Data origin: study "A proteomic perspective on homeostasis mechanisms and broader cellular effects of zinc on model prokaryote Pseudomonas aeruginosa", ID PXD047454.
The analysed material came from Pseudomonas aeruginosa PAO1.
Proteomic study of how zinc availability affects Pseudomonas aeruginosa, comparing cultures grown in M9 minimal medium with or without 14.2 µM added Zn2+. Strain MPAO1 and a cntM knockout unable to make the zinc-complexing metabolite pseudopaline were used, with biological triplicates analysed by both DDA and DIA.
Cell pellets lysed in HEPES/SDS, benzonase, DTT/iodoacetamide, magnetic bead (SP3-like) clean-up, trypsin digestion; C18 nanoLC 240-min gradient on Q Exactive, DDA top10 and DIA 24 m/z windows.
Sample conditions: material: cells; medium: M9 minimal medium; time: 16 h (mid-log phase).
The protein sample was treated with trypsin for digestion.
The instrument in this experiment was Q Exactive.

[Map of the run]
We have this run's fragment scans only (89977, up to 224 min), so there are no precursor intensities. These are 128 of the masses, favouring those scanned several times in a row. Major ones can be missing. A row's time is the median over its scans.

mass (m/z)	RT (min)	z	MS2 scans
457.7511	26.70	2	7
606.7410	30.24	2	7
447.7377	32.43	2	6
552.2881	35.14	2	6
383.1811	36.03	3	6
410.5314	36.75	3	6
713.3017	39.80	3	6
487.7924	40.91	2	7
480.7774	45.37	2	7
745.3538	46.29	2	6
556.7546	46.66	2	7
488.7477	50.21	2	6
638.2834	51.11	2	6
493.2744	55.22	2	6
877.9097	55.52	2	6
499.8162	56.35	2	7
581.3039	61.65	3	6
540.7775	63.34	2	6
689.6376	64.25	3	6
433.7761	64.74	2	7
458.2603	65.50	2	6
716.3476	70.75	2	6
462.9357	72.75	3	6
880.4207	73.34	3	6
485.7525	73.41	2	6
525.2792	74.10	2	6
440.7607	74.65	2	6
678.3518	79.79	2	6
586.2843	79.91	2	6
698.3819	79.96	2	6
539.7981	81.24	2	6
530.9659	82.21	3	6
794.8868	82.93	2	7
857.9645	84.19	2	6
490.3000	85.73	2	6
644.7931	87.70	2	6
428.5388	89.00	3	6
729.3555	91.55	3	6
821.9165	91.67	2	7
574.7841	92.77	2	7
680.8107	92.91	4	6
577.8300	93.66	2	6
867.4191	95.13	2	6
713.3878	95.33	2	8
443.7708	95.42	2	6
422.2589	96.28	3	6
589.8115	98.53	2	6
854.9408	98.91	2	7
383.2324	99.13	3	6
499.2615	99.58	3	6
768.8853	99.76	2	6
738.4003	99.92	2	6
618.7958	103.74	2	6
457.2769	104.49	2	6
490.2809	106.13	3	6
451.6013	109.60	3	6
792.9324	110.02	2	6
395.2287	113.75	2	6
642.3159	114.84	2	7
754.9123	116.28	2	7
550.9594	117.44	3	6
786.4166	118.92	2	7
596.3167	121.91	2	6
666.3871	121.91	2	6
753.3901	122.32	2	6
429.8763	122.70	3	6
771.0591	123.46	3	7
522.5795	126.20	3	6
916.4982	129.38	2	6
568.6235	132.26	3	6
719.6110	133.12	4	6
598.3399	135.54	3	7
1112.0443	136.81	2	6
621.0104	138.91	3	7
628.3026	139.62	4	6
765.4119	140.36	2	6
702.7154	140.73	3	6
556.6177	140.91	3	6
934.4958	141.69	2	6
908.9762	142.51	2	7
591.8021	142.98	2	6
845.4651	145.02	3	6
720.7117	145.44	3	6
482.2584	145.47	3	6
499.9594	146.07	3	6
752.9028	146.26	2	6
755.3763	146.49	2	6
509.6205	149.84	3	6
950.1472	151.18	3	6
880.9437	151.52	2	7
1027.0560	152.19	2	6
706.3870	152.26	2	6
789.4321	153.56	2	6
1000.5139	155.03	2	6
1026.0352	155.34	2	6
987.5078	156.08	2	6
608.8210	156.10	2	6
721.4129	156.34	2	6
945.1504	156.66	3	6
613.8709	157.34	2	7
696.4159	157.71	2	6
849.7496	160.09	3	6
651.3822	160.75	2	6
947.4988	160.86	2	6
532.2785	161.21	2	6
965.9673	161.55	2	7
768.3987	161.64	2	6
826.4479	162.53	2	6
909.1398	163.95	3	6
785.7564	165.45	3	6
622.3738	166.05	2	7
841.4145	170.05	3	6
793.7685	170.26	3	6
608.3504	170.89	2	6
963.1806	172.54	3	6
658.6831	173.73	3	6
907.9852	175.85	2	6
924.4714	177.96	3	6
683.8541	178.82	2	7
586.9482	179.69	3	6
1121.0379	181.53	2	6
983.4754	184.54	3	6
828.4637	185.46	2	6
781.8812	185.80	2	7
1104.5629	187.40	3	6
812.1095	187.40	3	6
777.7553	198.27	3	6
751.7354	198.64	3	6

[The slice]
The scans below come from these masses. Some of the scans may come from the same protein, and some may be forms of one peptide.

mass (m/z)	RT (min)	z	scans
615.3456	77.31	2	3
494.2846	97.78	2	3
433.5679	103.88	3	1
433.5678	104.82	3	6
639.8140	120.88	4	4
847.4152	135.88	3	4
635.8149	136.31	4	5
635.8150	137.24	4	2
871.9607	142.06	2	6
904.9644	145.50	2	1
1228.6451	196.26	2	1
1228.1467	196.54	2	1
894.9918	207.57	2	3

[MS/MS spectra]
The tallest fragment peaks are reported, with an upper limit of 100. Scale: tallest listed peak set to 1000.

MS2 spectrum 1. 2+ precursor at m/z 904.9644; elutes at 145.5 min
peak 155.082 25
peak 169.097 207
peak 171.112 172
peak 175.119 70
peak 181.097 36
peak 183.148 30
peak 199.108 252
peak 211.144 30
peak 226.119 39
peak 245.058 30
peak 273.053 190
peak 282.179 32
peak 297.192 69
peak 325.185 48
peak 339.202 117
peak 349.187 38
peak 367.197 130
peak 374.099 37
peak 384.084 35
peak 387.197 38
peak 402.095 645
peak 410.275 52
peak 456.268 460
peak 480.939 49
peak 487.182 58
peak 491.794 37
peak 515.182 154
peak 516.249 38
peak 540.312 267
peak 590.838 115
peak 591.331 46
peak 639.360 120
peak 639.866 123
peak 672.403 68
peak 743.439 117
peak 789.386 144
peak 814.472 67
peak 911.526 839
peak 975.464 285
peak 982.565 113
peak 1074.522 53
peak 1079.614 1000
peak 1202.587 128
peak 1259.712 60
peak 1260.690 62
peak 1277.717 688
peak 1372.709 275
Fragment assignments: y(1) +R 175.119, y(6) 672.403, y(7) +A 743.439, y(8) +A 814.472, y(9) +P 911.526, y(9)++ 456.268, y(10) +A 982.565, y(11) +P 1079.614, y(11)++ 540.312, y(12)++ +T 590.838, y(13) +P 1277.717, y(13)++ 639.360, y(13)-H2O 1259.712, y(13)-NH3 1260.690, PA internal 169.097, PT-CO internal 171.112, PT-H2O internal 181.097, PT internal 199.108, PTPA internal 367.197, y(13)++ iso1 639.866
Peptide candidates:
- C(+57.02)EELPTPAPAAGEVLVR (prob. 0.99)
Apparently also in the isolation window: LPAGVGLQVWGSAAEQAR [z=2] - b(2) 211.144, b(3) 282.179, b(4) 339.202, y(8) 789.386, y(9) 975.464, y(11) 1202.587

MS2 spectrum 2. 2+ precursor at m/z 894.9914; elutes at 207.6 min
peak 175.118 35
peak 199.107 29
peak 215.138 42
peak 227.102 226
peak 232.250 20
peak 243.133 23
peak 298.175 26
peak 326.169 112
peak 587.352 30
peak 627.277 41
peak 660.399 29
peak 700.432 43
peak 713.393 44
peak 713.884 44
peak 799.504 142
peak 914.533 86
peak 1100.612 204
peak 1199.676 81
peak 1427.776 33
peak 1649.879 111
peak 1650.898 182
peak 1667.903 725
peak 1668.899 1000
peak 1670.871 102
Fragment assignments: -
Peptide candidates: unidentified

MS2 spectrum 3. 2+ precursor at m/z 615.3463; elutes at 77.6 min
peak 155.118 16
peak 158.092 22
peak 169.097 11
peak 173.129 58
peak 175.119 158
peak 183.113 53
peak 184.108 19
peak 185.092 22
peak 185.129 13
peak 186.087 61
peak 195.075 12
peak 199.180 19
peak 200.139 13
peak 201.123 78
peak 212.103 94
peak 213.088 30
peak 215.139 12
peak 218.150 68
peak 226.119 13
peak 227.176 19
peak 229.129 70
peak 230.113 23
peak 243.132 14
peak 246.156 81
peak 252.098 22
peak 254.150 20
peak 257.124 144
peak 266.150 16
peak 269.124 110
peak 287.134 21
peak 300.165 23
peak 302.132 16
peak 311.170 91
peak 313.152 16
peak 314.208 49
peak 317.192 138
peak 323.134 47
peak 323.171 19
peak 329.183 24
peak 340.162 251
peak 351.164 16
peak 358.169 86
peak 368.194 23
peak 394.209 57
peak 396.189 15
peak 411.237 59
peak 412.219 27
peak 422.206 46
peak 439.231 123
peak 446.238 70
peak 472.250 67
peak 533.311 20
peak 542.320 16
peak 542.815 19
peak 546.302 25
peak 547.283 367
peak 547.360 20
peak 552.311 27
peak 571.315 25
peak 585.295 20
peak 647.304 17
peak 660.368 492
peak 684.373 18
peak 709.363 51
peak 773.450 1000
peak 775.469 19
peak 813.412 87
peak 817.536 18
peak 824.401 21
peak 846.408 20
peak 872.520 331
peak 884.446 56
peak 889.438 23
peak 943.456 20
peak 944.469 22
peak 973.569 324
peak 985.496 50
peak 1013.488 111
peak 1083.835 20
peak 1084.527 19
Fragment assignments: y(1) +R 175.119, y(2) +A 246.156, y(3) +A 317.192, y(4) +E 446.238, y(5) +T 547.283, y(6) +I 660.368, y(7) +L 773.450, y(8) +V 872.520, y(9) +T 973.569, b(3) +AGQ 257.124, b(4) +T 358.169, y(1)-NH3 158.092, y(3)-NH3 300.165, y(11)-NH3++ 571.315, b(4)-H2O 340.162, b(5)-H2O 439.231, b(6)-H2O 552.311, a(3) 229.129, TV-CO internal 173.129, TV-H2O internal 183.113, GQ internal 186.087, LI-CO internal 199.180, TV internal 201.123, QT-H2O internal 212.103, IT internal 215.139, LI internal 227.176, QT internal 230.113, GQT-H2O internal 269.124, GQT internal 287.134, TEA internal 302.132, QTV-H2O internal 311.170, TVL internal 314.208, QTV internal 329.183
Peptide candidates:
- AGQTVLITEAAR (prob. 0.99)

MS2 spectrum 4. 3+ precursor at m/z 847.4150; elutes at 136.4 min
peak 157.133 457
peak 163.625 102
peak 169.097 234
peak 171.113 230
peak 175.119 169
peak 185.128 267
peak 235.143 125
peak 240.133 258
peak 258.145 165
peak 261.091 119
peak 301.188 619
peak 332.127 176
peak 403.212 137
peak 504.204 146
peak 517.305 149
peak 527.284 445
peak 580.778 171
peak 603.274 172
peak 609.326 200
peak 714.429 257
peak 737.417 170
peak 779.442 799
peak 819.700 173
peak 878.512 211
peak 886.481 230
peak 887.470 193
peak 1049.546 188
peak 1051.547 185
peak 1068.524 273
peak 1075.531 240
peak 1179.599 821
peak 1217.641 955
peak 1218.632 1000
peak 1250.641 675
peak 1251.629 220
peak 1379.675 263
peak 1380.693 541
Fragment assignments: y(1) +R 175.119, y(3) +MP 403.212, y(6) +VVL 714.429, y(8) +GD 886.481, y(9) +Y 1049.546, y(11) +PA 1217.641, y(11)++ 609.326, y(12) +Y 1380.693, y(19)++ 1068.524, b(2) +VA 171.113, b(3) +S 258.145, b(11)++ 580.778, b(3)-H2O 240.133, PAYGDV internal 603.274
Peptide candidates:
- VASFPAHTPDHYPAYGDVVLMPR (prob. 0.90)

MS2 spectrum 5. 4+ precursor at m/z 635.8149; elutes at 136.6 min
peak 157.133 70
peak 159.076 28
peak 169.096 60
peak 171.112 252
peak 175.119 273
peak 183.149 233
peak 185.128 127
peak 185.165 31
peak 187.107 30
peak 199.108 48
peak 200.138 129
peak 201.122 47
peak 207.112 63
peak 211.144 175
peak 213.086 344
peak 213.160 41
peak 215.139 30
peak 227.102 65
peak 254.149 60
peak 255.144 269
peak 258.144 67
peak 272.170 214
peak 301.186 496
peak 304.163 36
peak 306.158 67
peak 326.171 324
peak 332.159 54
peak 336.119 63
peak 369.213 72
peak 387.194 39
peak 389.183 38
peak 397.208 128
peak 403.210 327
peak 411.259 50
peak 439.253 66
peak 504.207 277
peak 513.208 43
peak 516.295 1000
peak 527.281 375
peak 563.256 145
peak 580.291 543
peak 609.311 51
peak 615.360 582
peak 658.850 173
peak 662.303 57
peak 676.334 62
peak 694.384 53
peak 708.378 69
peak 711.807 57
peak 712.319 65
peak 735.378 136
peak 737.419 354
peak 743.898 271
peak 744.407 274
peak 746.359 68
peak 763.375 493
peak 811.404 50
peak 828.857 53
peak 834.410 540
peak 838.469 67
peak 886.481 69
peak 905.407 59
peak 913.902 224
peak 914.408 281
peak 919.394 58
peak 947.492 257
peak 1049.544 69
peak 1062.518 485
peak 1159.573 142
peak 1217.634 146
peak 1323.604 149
Same neutral mass as scan 4, in a different charge state and at about the same time. Recurring here: that scan's b(2), b(3), y(1), y(3), y(8), y(9), y(11) and y(11)++.
Fragment assignments: y(1) +R 175.119, y(2) +P 272.170, y(3) +M 403.210, y(4) +L 516.295, y(5) +V 615.360, y(8) +GDV 886.481, y(9) +Y 1049.544, y(11) +PA 1217.634, y(11)++ 609.311, b(2) +VA 171.112, b(3) +S 258.144, b(8) 811.404, b(12) 1323.604, b(12)++ 662.303, b(14)++ +PA 746.359, b(17)++ +YGD 913.902, y(2)-NH3 255.144, b(4)-H2O 387.194, b(8)-H2O++ 397.208, SFP internal 332.159, YGD internal 336.119, PAYG internal 389.183, PAYGD internal 504.207, PDHY internal 513.208, b(17)++ iso1 914.408
Peptide candidates:
- VASFPAHTPDHYPAYGDVVLMPR (prob. 0.99)

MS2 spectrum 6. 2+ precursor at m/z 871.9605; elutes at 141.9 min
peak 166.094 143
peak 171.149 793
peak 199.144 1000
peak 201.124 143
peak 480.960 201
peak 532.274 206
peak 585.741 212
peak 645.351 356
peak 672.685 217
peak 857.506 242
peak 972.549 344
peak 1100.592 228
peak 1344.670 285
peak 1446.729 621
Fragment assignments: y(4) 532.274, y(5) +L 645.351, y(7) +LV 857.506, y(8) +D 972.549, y(9) +Q 1100.592, y(11) +DE 1344.670, b(2) +VV 199.144, a(2) 171.149, VT internal 201.124
Peptide candidates:
- VVVTDEQDLVLEVER (prob. 0.99)

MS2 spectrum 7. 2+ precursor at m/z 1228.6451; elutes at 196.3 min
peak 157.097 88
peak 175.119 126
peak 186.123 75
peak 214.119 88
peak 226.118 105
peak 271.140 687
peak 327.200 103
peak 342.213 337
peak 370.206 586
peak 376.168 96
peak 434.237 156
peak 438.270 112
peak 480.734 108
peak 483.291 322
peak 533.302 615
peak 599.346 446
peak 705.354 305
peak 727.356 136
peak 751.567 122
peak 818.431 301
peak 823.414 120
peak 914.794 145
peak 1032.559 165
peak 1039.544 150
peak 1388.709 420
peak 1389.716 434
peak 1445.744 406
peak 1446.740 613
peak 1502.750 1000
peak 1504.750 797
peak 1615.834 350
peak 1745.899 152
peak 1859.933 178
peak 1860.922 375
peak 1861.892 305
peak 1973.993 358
Fragment assignments: y(1) +R 175.119, y(4) +SAT 434.237, y(5) +V 533.302, y(7) +GD 705.354, y(8) +L 818.431, y(10) +TL 1032.559, y(13) +PQM 1388.709, y(14) +G 1445.744, y(15) +G 1502.750, y(16) +L 1615.834, y(18) +DE 1859.933, b(2) +GV 157.097, b(3) +N 271.140, b(4) +V 370.206, b(5) +I 483.291, b(8)-NH3 823.414, a(4) 342.213, VN-CO internal 186.123, VN internal 214.119, PQ internal 226.118, NVI internal 327.200, y(13) iso1 1389.716, y(14) iso1 1446.740, y(18) iso1 1860.922
Peptide candidates:
- GVNVILDELGGPQMTLLGDVSATR as its M+1 isotope (prob. 0.99)

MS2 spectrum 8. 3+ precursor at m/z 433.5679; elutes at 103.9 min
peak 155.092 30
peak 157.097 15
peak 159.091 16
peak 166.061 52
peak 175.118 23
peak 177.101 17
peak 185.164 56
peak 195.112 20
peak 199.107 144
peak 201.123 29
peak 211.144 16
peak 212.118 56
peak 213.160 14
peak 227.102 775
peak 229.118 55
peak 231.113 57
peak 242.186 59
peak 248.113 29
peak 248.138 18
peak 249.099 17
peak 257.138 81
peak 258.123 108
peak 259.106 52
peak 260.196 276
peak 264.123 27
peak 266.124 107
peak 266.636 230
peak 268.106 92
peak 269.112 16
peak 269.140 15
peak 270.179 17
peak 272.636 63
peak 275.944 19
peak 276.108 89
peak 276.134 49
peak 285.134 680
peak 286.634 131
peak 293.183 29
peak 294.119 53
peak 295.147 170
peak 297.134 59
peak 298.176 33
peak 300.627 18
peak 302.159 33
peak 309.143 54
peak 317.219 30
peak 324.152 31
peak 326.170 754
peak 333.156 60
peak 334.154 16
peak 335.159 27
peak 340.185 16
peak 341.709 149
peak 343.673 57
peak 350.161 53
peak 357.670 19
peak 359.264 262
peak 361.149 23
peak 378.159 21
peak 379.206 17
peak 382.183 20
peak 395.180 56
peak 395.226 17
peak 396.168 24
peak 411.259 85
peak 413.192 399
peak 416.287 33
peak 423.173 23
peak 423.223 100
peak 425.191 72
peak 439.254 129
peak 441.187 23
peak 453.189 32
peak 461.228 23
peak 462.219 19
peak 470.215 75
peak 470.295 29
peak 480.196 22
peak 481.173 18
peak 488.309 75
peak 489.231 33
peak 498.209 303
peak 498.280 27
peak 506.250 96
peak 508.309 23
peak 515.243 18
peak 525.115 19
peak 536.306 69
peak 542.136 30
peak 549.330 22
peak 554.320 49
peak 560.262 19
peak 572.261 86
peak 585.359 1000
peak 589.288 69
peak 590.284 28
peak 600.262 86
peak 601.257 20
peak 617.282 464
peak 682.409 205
Fragment assignments: y(2) +LK 260.196, y(3) +V 359.264, y(4) +E 488.309, y(5) +P 585.359, y(5)++ 293.183, y(6) +P 682.409, y(6)++ 341.709, b(2) +FH 285.134, b(3) +Q 413.192, b(4) +F 560.262, b(5) +G 617.282, b(5)++ 309.143, b(6)++ +P 357.670, y(2)-H2O 242.186, y(4)-H2O 470.295, b(3)-H2O 395.180, b(3)-NH3 396.168, a(2) 257.138, a(5) 589.288, VL-CO internal 185.164, PP internal 195.112, PE-CO internal 199.107, EV-CO internal 201.123, VL internal 213.160, PE internal 227.102, EV internal 229.118, QF-CO internal 248.138, HQ internal 266.124, QF internal 276.134, PPE internal 324.152, PEV internal 326.170, QFG internal 333.156, PPEV internal 423.223, PEVL internal 439.254, HQFG internal 470.215, PPEVL internal 536.306
Peptide candidates:
- FHQFGPPEVLK (prob. 0.99)

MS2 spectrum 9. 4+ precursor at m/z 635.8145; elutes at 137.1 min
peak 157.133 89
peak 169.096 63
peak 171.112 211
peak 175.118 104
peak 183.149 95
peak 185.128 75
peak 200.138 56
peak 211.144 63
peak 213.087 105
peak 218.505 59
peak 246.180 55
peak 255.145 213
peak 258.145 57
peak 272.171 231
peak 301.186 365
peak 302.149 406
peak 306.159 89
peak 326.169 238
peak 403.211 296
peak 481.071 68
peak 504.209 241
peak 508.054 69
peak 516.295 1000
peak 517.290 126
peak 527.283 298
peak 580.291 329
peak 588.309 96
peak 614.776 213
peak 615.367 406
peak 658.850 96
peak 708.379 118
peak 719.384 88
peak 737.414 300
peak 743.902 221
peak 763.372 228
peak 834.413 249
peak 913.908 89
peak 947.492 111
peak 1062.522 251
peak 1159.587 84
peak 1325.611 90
Same precursor as scan 5. Shared peaks include scan 5's b(2), b(3), b(17)++, y(1), y(2), y(3), y(4) and y(5).
Fragment assignments: y(1) +R 175.118, y(2) +P 272.171, y(3) +M 403.211, y(4) +L 516.295, y(5) +V 615.367, b(2) +VA 171.112, b(3) +S 258.145, b(17)++ 913.908, y(2)-NH3 255.145, PAYGD internal 504.209
Peptide candidates:
- VASFPAHTPDHYPAYGDVVLMPR (prob. 0.90)

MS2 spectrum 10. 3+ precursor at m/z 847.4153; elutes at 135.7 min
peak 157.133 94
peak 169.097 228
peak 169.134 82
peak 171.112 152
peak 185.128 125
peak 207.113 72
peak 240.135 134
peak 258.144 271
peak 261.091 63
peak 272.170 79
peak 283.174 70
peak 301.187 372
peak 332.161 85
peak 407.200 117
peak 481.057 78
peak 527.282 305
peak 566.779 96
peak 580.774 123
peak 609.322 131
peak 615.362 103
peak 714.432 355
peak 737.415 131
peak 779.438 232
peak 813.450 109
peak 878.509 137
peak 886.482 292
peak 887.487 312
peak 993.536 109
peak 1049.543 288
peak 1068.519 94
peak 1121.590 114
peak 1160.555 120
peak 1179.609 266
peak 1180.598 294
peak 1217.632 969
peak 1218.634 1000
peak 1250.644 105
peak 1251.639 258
The same precursor as scan 4. Shared peaks include that scan's b(3), b(11)++, y(6), y(8), y(9), y(11), y(11)++ and y(19)++.
Fragment assignments: y(2) +PR 272.170, y(5) +VLM 615.362, y(6) +V 714.432, y(8) +GD 886.482, y(9) +Y 1049.543, y(11) +PA 1217.632, y(11)++ 609.322, y(19)++ 1068.519, b(2) +VA 171.112, b(3) +S 258.144, b(11) 1160.555, b(11)++ 580.774, b(3)-H2O 240.135, SFP internal 332.161, PAHT internal 407.200, y(8) iso1 887.487, y(11) iso1 1218.634
Peptide candidates:
- VASFPAHTPDHYPAYGDVVLMPR (prob. 0.90)

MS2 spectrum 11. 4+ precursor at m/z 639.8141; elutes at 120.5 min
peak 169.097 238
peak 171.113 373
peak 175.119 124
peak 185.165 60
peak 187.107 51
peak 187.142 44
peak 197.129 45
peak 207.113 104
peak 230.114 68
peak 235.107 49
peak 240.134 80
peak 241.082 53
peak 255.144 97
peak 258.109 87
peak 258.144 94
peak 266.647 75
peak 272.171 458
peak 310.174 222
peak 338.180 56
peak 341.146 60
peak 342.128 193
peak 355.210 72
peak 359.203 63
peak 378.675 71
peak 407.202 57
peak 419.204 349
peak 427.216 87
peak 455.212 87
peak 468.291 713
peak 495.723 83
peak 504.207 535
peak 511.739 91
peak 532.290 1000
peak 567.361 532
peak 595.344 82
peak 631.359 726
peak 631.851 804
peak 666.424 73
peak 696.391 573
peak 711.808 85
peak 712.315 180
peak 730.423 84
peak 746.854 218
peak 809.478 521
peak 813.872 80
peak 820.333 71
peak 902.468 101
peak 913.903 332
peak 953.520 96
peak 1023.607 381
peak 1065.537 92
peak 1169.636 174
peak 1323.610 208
Against scan 5, this peptide measures about 16.00 Da heavier. Shared peaks include that scan's b(2), b(3), b(12), b(17)++, y(1) and y(2). Moved by the same mass: that scan's y(3) to 419.204, y(4) to 532.290, y(5) to 631.359, y(8) to 902.468, y(9) to 1065.537.
Fragment assignments: y(1) +R 175.119, y(2) +P 272.171, y(3) +M(+15.99) 419.204, y(4) +L 532.290, y(4)++ 266.647, y(5) +V 631.359, y(6) +V 730.423, y(8) +GD 902.468, y(9) +Y 1065.537, b(2) +VA 171.113, b(3) +S 258.144, b(12) 1323.610, b(17)++ 913.903, y(2)-NH3 255.144, y(3)-CH4SO 355.210, y(4)-CH4SO 468.291, y(5)-CH4SO 567.361, y(6)-CH4SO 666.424, y(11)-CH4SO 1169.636, b(3)-H2O 240.134, PAHT internal 407.202, PAYGD internal 504.207
Peptide candidates:
- VASFPAHTPDHYPAYGDVVLM(+15.99)PR (prob. 0.99)

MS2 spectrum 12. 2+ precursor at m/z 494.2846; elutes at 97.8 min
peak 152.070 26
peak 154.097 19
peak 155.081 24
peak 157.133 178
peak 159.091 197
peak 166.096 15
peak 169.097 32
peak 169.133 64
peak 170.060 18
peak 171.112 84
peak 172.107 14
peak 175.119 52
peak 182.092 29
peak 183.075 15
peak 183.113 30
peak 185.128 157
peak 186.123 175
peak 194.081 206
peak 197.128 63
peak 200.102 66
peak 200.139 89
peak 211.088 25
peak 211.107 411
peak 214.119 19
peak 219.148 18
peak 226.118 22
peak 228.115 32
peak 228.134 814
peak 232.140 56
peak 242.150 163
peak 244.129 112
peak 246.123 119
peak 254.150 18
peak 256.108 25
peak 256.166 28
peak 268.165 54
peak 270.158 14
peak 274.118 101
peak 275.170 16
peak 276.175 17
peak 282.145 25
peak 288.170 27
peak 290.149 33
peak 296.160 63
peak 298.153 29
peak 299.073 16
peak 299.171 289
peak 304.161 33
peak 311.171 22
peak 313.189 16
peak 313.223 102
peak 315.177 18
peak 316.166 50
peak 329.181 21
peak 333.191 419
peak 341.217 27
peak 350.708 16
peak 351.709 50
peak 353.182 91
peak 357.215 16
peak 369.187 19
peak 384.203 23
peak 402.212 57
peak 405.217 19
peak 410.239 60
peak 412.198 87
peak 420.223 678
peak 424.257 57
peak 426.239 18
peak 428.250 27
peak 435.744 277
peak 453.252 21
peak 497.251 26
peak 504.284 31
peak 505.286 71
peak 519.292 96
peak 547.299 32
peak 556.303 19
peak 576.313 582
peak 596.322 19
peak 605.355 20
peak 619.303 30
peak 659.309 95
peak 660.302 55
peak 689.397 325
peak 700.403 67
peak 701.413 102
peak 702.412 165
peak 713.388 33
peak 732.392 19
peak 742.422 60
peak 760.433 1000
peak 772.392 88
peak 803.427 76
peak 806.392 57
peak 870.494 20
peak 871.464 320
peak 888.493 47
Fragment assignments: y(2) +WK 333.191, y(3) +S 420.223, y(4) +V 519.292, y(5) +G 576.313, y(6) +I 689.397, y(7) +A 760.433, y(8) +Q 888.493, b(2) +VQ 228.134, b(3) +A 299.171, y(2)-NH3 316.166, y(3)-H2O 402.212, y(7)-H2O 742.422, y(8)-NH3 871.464, y(8)-H2O++ 435.744, b(2)-NH3 211.107, b(3)-NH3 282.145, a(2) 200.139, AI-CO internal 157.133, IG internal 171.112, QA-CO internal 172.107, AI internal 185.128, QA internal 200.102, GVS-H2O internal 226.118, AIG internal 242.150, GVS internal 244.129, SW-CO internal 246.123, SW-H2O internal 256.108, SW internal 274.118, AIGV internal 341.217, IGVS internal 357.215, imm(W) 159.091
Peptide candidates:
- VQAIGVSWK (prob. 0.99)

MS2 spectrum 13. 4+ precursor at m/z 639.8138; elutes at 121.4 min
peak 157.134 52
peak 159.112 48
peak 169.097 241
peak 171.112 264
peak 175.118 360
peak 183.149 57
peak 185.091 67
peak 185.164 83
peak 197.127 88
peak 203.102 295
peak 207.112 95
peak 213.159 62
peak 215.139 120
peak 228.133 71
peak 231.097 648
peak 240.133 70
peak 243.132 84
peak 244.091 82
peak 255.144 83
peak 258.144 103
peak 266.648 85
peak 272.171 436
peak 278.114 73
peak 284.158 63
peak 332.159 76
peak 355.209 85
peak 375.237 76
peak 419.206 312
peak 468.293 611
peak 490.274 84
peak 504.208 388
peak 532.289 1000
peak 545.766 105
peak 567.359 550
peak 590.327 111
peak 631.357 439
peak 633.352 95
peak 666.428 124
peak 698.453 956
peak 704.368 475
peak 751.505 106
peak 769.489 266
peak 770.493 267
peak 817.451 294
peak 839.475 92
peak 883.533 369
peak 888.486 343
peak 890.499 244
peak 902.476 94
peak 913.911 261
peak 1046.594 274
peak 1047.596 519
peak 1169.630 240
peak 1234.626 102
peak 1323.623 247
The same precursor as scan 11. Recurring here: scan 11's b(17)++, y(1), y(2), y(3), y(4), y(4)++, y(5) and y(8).
Fragment assignments: y(1) +R 175.118, y(2) +P 272.171, y(3) +M(+15.99) 419.206, y(4) +L 532.289, y(4)++ 266.648, y(5) +V 631.357, y(8) +GDV 902.476, b(2) +VA 171.112, b(3) +S 258.144, b(17)++ 913.911, y(2)-NH3 255.144, y(3)-CH4SO 355.209, y(4)-CH4SO 468.293, y(5)-CH4SO 567.359, y(6)-CH4SO 666.428, y(11)-CH4SO 1169.630, b(3)-H2O 240.133, SFP internal 332.159, PAYGD internal 504.208
Peptide candidates:
- VASFPAHTPDHYPAYGDVVLM(+15.99)PR (prob. 0.90)
Apparently also in the isolation window: TEYNAPILSIR [z=2] - b(2) 231.097, y(3) 375.237, y(6) 698.453, y(7) 769.489, y(8) 883.533, y(9) 1046.594

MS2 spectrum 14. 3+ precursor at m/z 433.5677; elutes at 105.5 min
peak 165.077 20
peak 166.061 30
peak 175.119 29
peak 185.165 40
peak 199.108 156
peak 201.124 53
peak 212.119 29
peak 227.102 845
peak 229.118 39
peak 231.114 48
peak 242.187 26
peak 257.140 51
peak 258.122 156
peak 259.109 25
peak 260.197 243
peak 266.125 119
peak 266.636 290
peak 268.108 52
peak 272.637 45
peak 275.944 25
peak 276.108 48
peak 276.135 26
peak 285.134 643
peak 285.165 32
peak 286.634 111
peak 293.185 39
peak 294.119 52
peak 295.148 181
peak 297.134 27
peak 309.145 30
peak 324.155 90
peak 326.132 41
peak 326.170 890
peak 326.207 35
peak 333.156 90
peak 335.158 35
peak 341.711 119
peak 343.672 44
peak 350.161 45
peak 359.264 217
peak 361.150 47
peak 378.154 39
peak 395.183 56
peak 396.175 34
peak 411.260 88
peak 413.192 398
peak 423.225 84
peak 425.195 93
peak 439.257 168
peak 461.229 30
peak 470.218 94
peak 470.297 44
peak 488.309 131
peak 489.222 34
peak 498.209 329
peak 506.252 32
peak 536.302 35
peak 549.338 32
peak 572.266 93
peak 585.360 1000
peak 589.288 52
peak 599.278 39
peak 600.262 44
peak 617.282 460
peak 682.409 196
Same precursor as scan 8, but 2 min later. Shared peaks include scan 8's b(5)++, y(2), y(3), y(4), y(5), y(5)++, y(6) and y(6)++.
Fragment assignments: y(2) +LK 260.197, y(3) +V 359.264, y(4) +E 488.309, y(5) +P 585.360, y(5)++ 293.185, y(6) +P 682.409, y(6)++ 341.711, b(2) +FH 285.134, b(3) +Q 413.192, b(5) +FG 617.282, b(5)++ 309.145, y(2)-H2O 242.187, y(4)-H2O 470.297, b(3)-H2O 395.183, b(5)-H2O 599.278, b(5)-NH3 600.262, a(2) 257.140, a(5) 589.288, PE-CO internal 199.108, EV-CO internal 201.124, PE internal 227.102, EV internal 229.118, HQ internal 266.125, QF internal 276.135, PPE internal 324.155, PEV internal 326.170, QFG internal 333.156, PPEV internal 423.225, PEVL internal 439.257
Peptide candidates:
- FHQFGPPEVLK (prob. 0.99)

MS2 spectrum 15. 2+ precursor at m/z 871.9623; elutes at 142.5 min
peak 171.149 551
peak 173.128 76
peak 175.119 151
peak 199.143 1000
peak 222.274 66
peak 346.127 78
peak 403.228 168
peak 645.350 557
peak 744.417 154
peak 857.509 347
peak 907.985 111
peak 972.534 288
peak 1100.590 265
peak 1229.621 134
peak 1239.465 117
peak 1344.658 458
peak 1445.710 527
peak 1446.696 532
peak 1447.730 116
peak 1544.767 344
The same precursor as scan 6. Shared peaks include scan 6's b(2), y(5), y(7), y(8), y(9) and y(11).
Fragment assignments: y(1) +R 175.119, y(3) +VE 403.228, y(5) +LE 645.350, y(6) +V 744.417, y(7) +L 857.509, y(8) +D 972.534, y(9) +Q 1100.590, y(10) +E 1229.621, y(11) +D 1344.658, y(12) +T 1445.710, y(13) +V 1544.767, b(2) +VV 199.143, a(2) 171.149
Peptide candidates:
- VVVTDEQDLVLEVER (prob. 0.99)

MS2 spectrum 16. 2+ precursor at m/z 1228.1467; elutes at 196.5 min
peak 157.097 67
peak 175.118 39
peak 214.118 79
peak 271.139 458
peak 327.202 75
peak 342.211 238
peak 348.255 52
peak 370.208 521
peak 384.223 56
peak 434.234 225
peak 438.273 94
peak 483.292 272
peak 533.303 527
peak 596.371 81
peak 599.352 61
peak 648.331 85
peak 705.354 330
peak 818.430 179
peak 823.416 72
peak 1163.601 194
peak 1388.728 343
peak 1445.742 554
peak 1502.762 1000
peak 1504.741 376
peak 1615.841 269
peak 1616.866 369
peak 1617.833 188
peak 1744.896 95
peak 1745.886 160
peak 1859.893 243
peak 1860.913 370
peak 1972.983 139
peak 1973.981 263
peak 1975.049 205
Fragment assignments: y(1) +R 175.118, y(4) +SAT 434.234, y(5) +V 533.303, y(6) +D 648.331, y(7) +G 705.354, y(8) +L 818.430, y(11) +MTL 1163.601, y(13) +PQ 1388.728, y(14) +G 1445.742, y(15) +G 1502.762, y(16) +L 1615.841, y(17) +E 1744.896, y(18) +D 1859.893, y(19) +L 1972.983, b(2) +GV 157.097, b(3) +N 271.139, b(4) +V 370.208, b(5) +I 483.292, b(6) +L 596.371, b(8)-NH3 823.416, a(4) 342.211, VN internal 214.118, NVI internal 327.202, y(17) iso1 1745.886, y(19) iso1 1973.981
Peptide candidates:
- GVNVILDELGGPQMTLLGDVSATR (prob. 0.99)

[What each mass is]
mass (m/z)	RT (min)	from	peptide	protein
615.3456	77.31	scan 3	AGQTVLITEAAR	Probable oxidoreductase (Q9I0Z1)
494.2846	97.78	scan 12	VQAIGVSWK	Probable oxidoreductase (Q9I0Z1)
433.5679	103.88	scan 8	FHQFGPPEVLK	Probable oxidoreductase (Q9I0Z1)
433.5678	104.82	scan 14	FHQFGPPEVLK	Probable oxidoreductase (Q9I0Z1)
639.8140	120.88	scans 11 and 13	VASFPAHTPDHYPAYGDVVLM(+15.99)PR	Probable oxidoreductase (Q9I0Z1)
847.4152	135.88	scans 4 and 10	VASFPAHTPDHYPAYGDVVLMPR	Probable oxidoreductase (Q9I0Z1)
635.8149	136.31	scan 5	VASFPAHTPDHYPAYGDVVLMPR	Probable oxidoreductase (Q9I0Z1)
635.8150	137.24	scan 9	VASFPAHTPDHYPAYGDVVLMPR	Probable oxidoreductase (Q9I0Z1)
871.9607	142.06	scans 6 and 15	VVVTDEQDLVLEVER	Probable oxidoreductase (Q9I0Z1)
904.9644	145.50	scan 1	C(+57.02)EELPTPAPAAGEVLVR	Probable oxidoreductase (Q9I0Z1)
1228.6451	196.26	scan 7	GVNVILDELGGPQMTLLGDVSATR as its M+1 isotope	Probable oxidoreductase (Q9I0Z1)
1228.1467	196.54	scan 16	GVNVILDELGGPQMTLLGDVSATR	Probable oxidoreductase (Q9I0Z1)
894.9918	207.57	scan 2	unknown	-

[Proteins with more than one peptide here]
- Scans 1, 3, 4, 5, 6, 7, 8, 9, 10, 11, 12, 13, 14, 15 and 16: 7 peptides of Probable oxidoreductase (PA2491, Q9I0Z1). These scans cover residues 7-43, 86-108, 145-156, 194-208 and 214-237 of its 339 residues.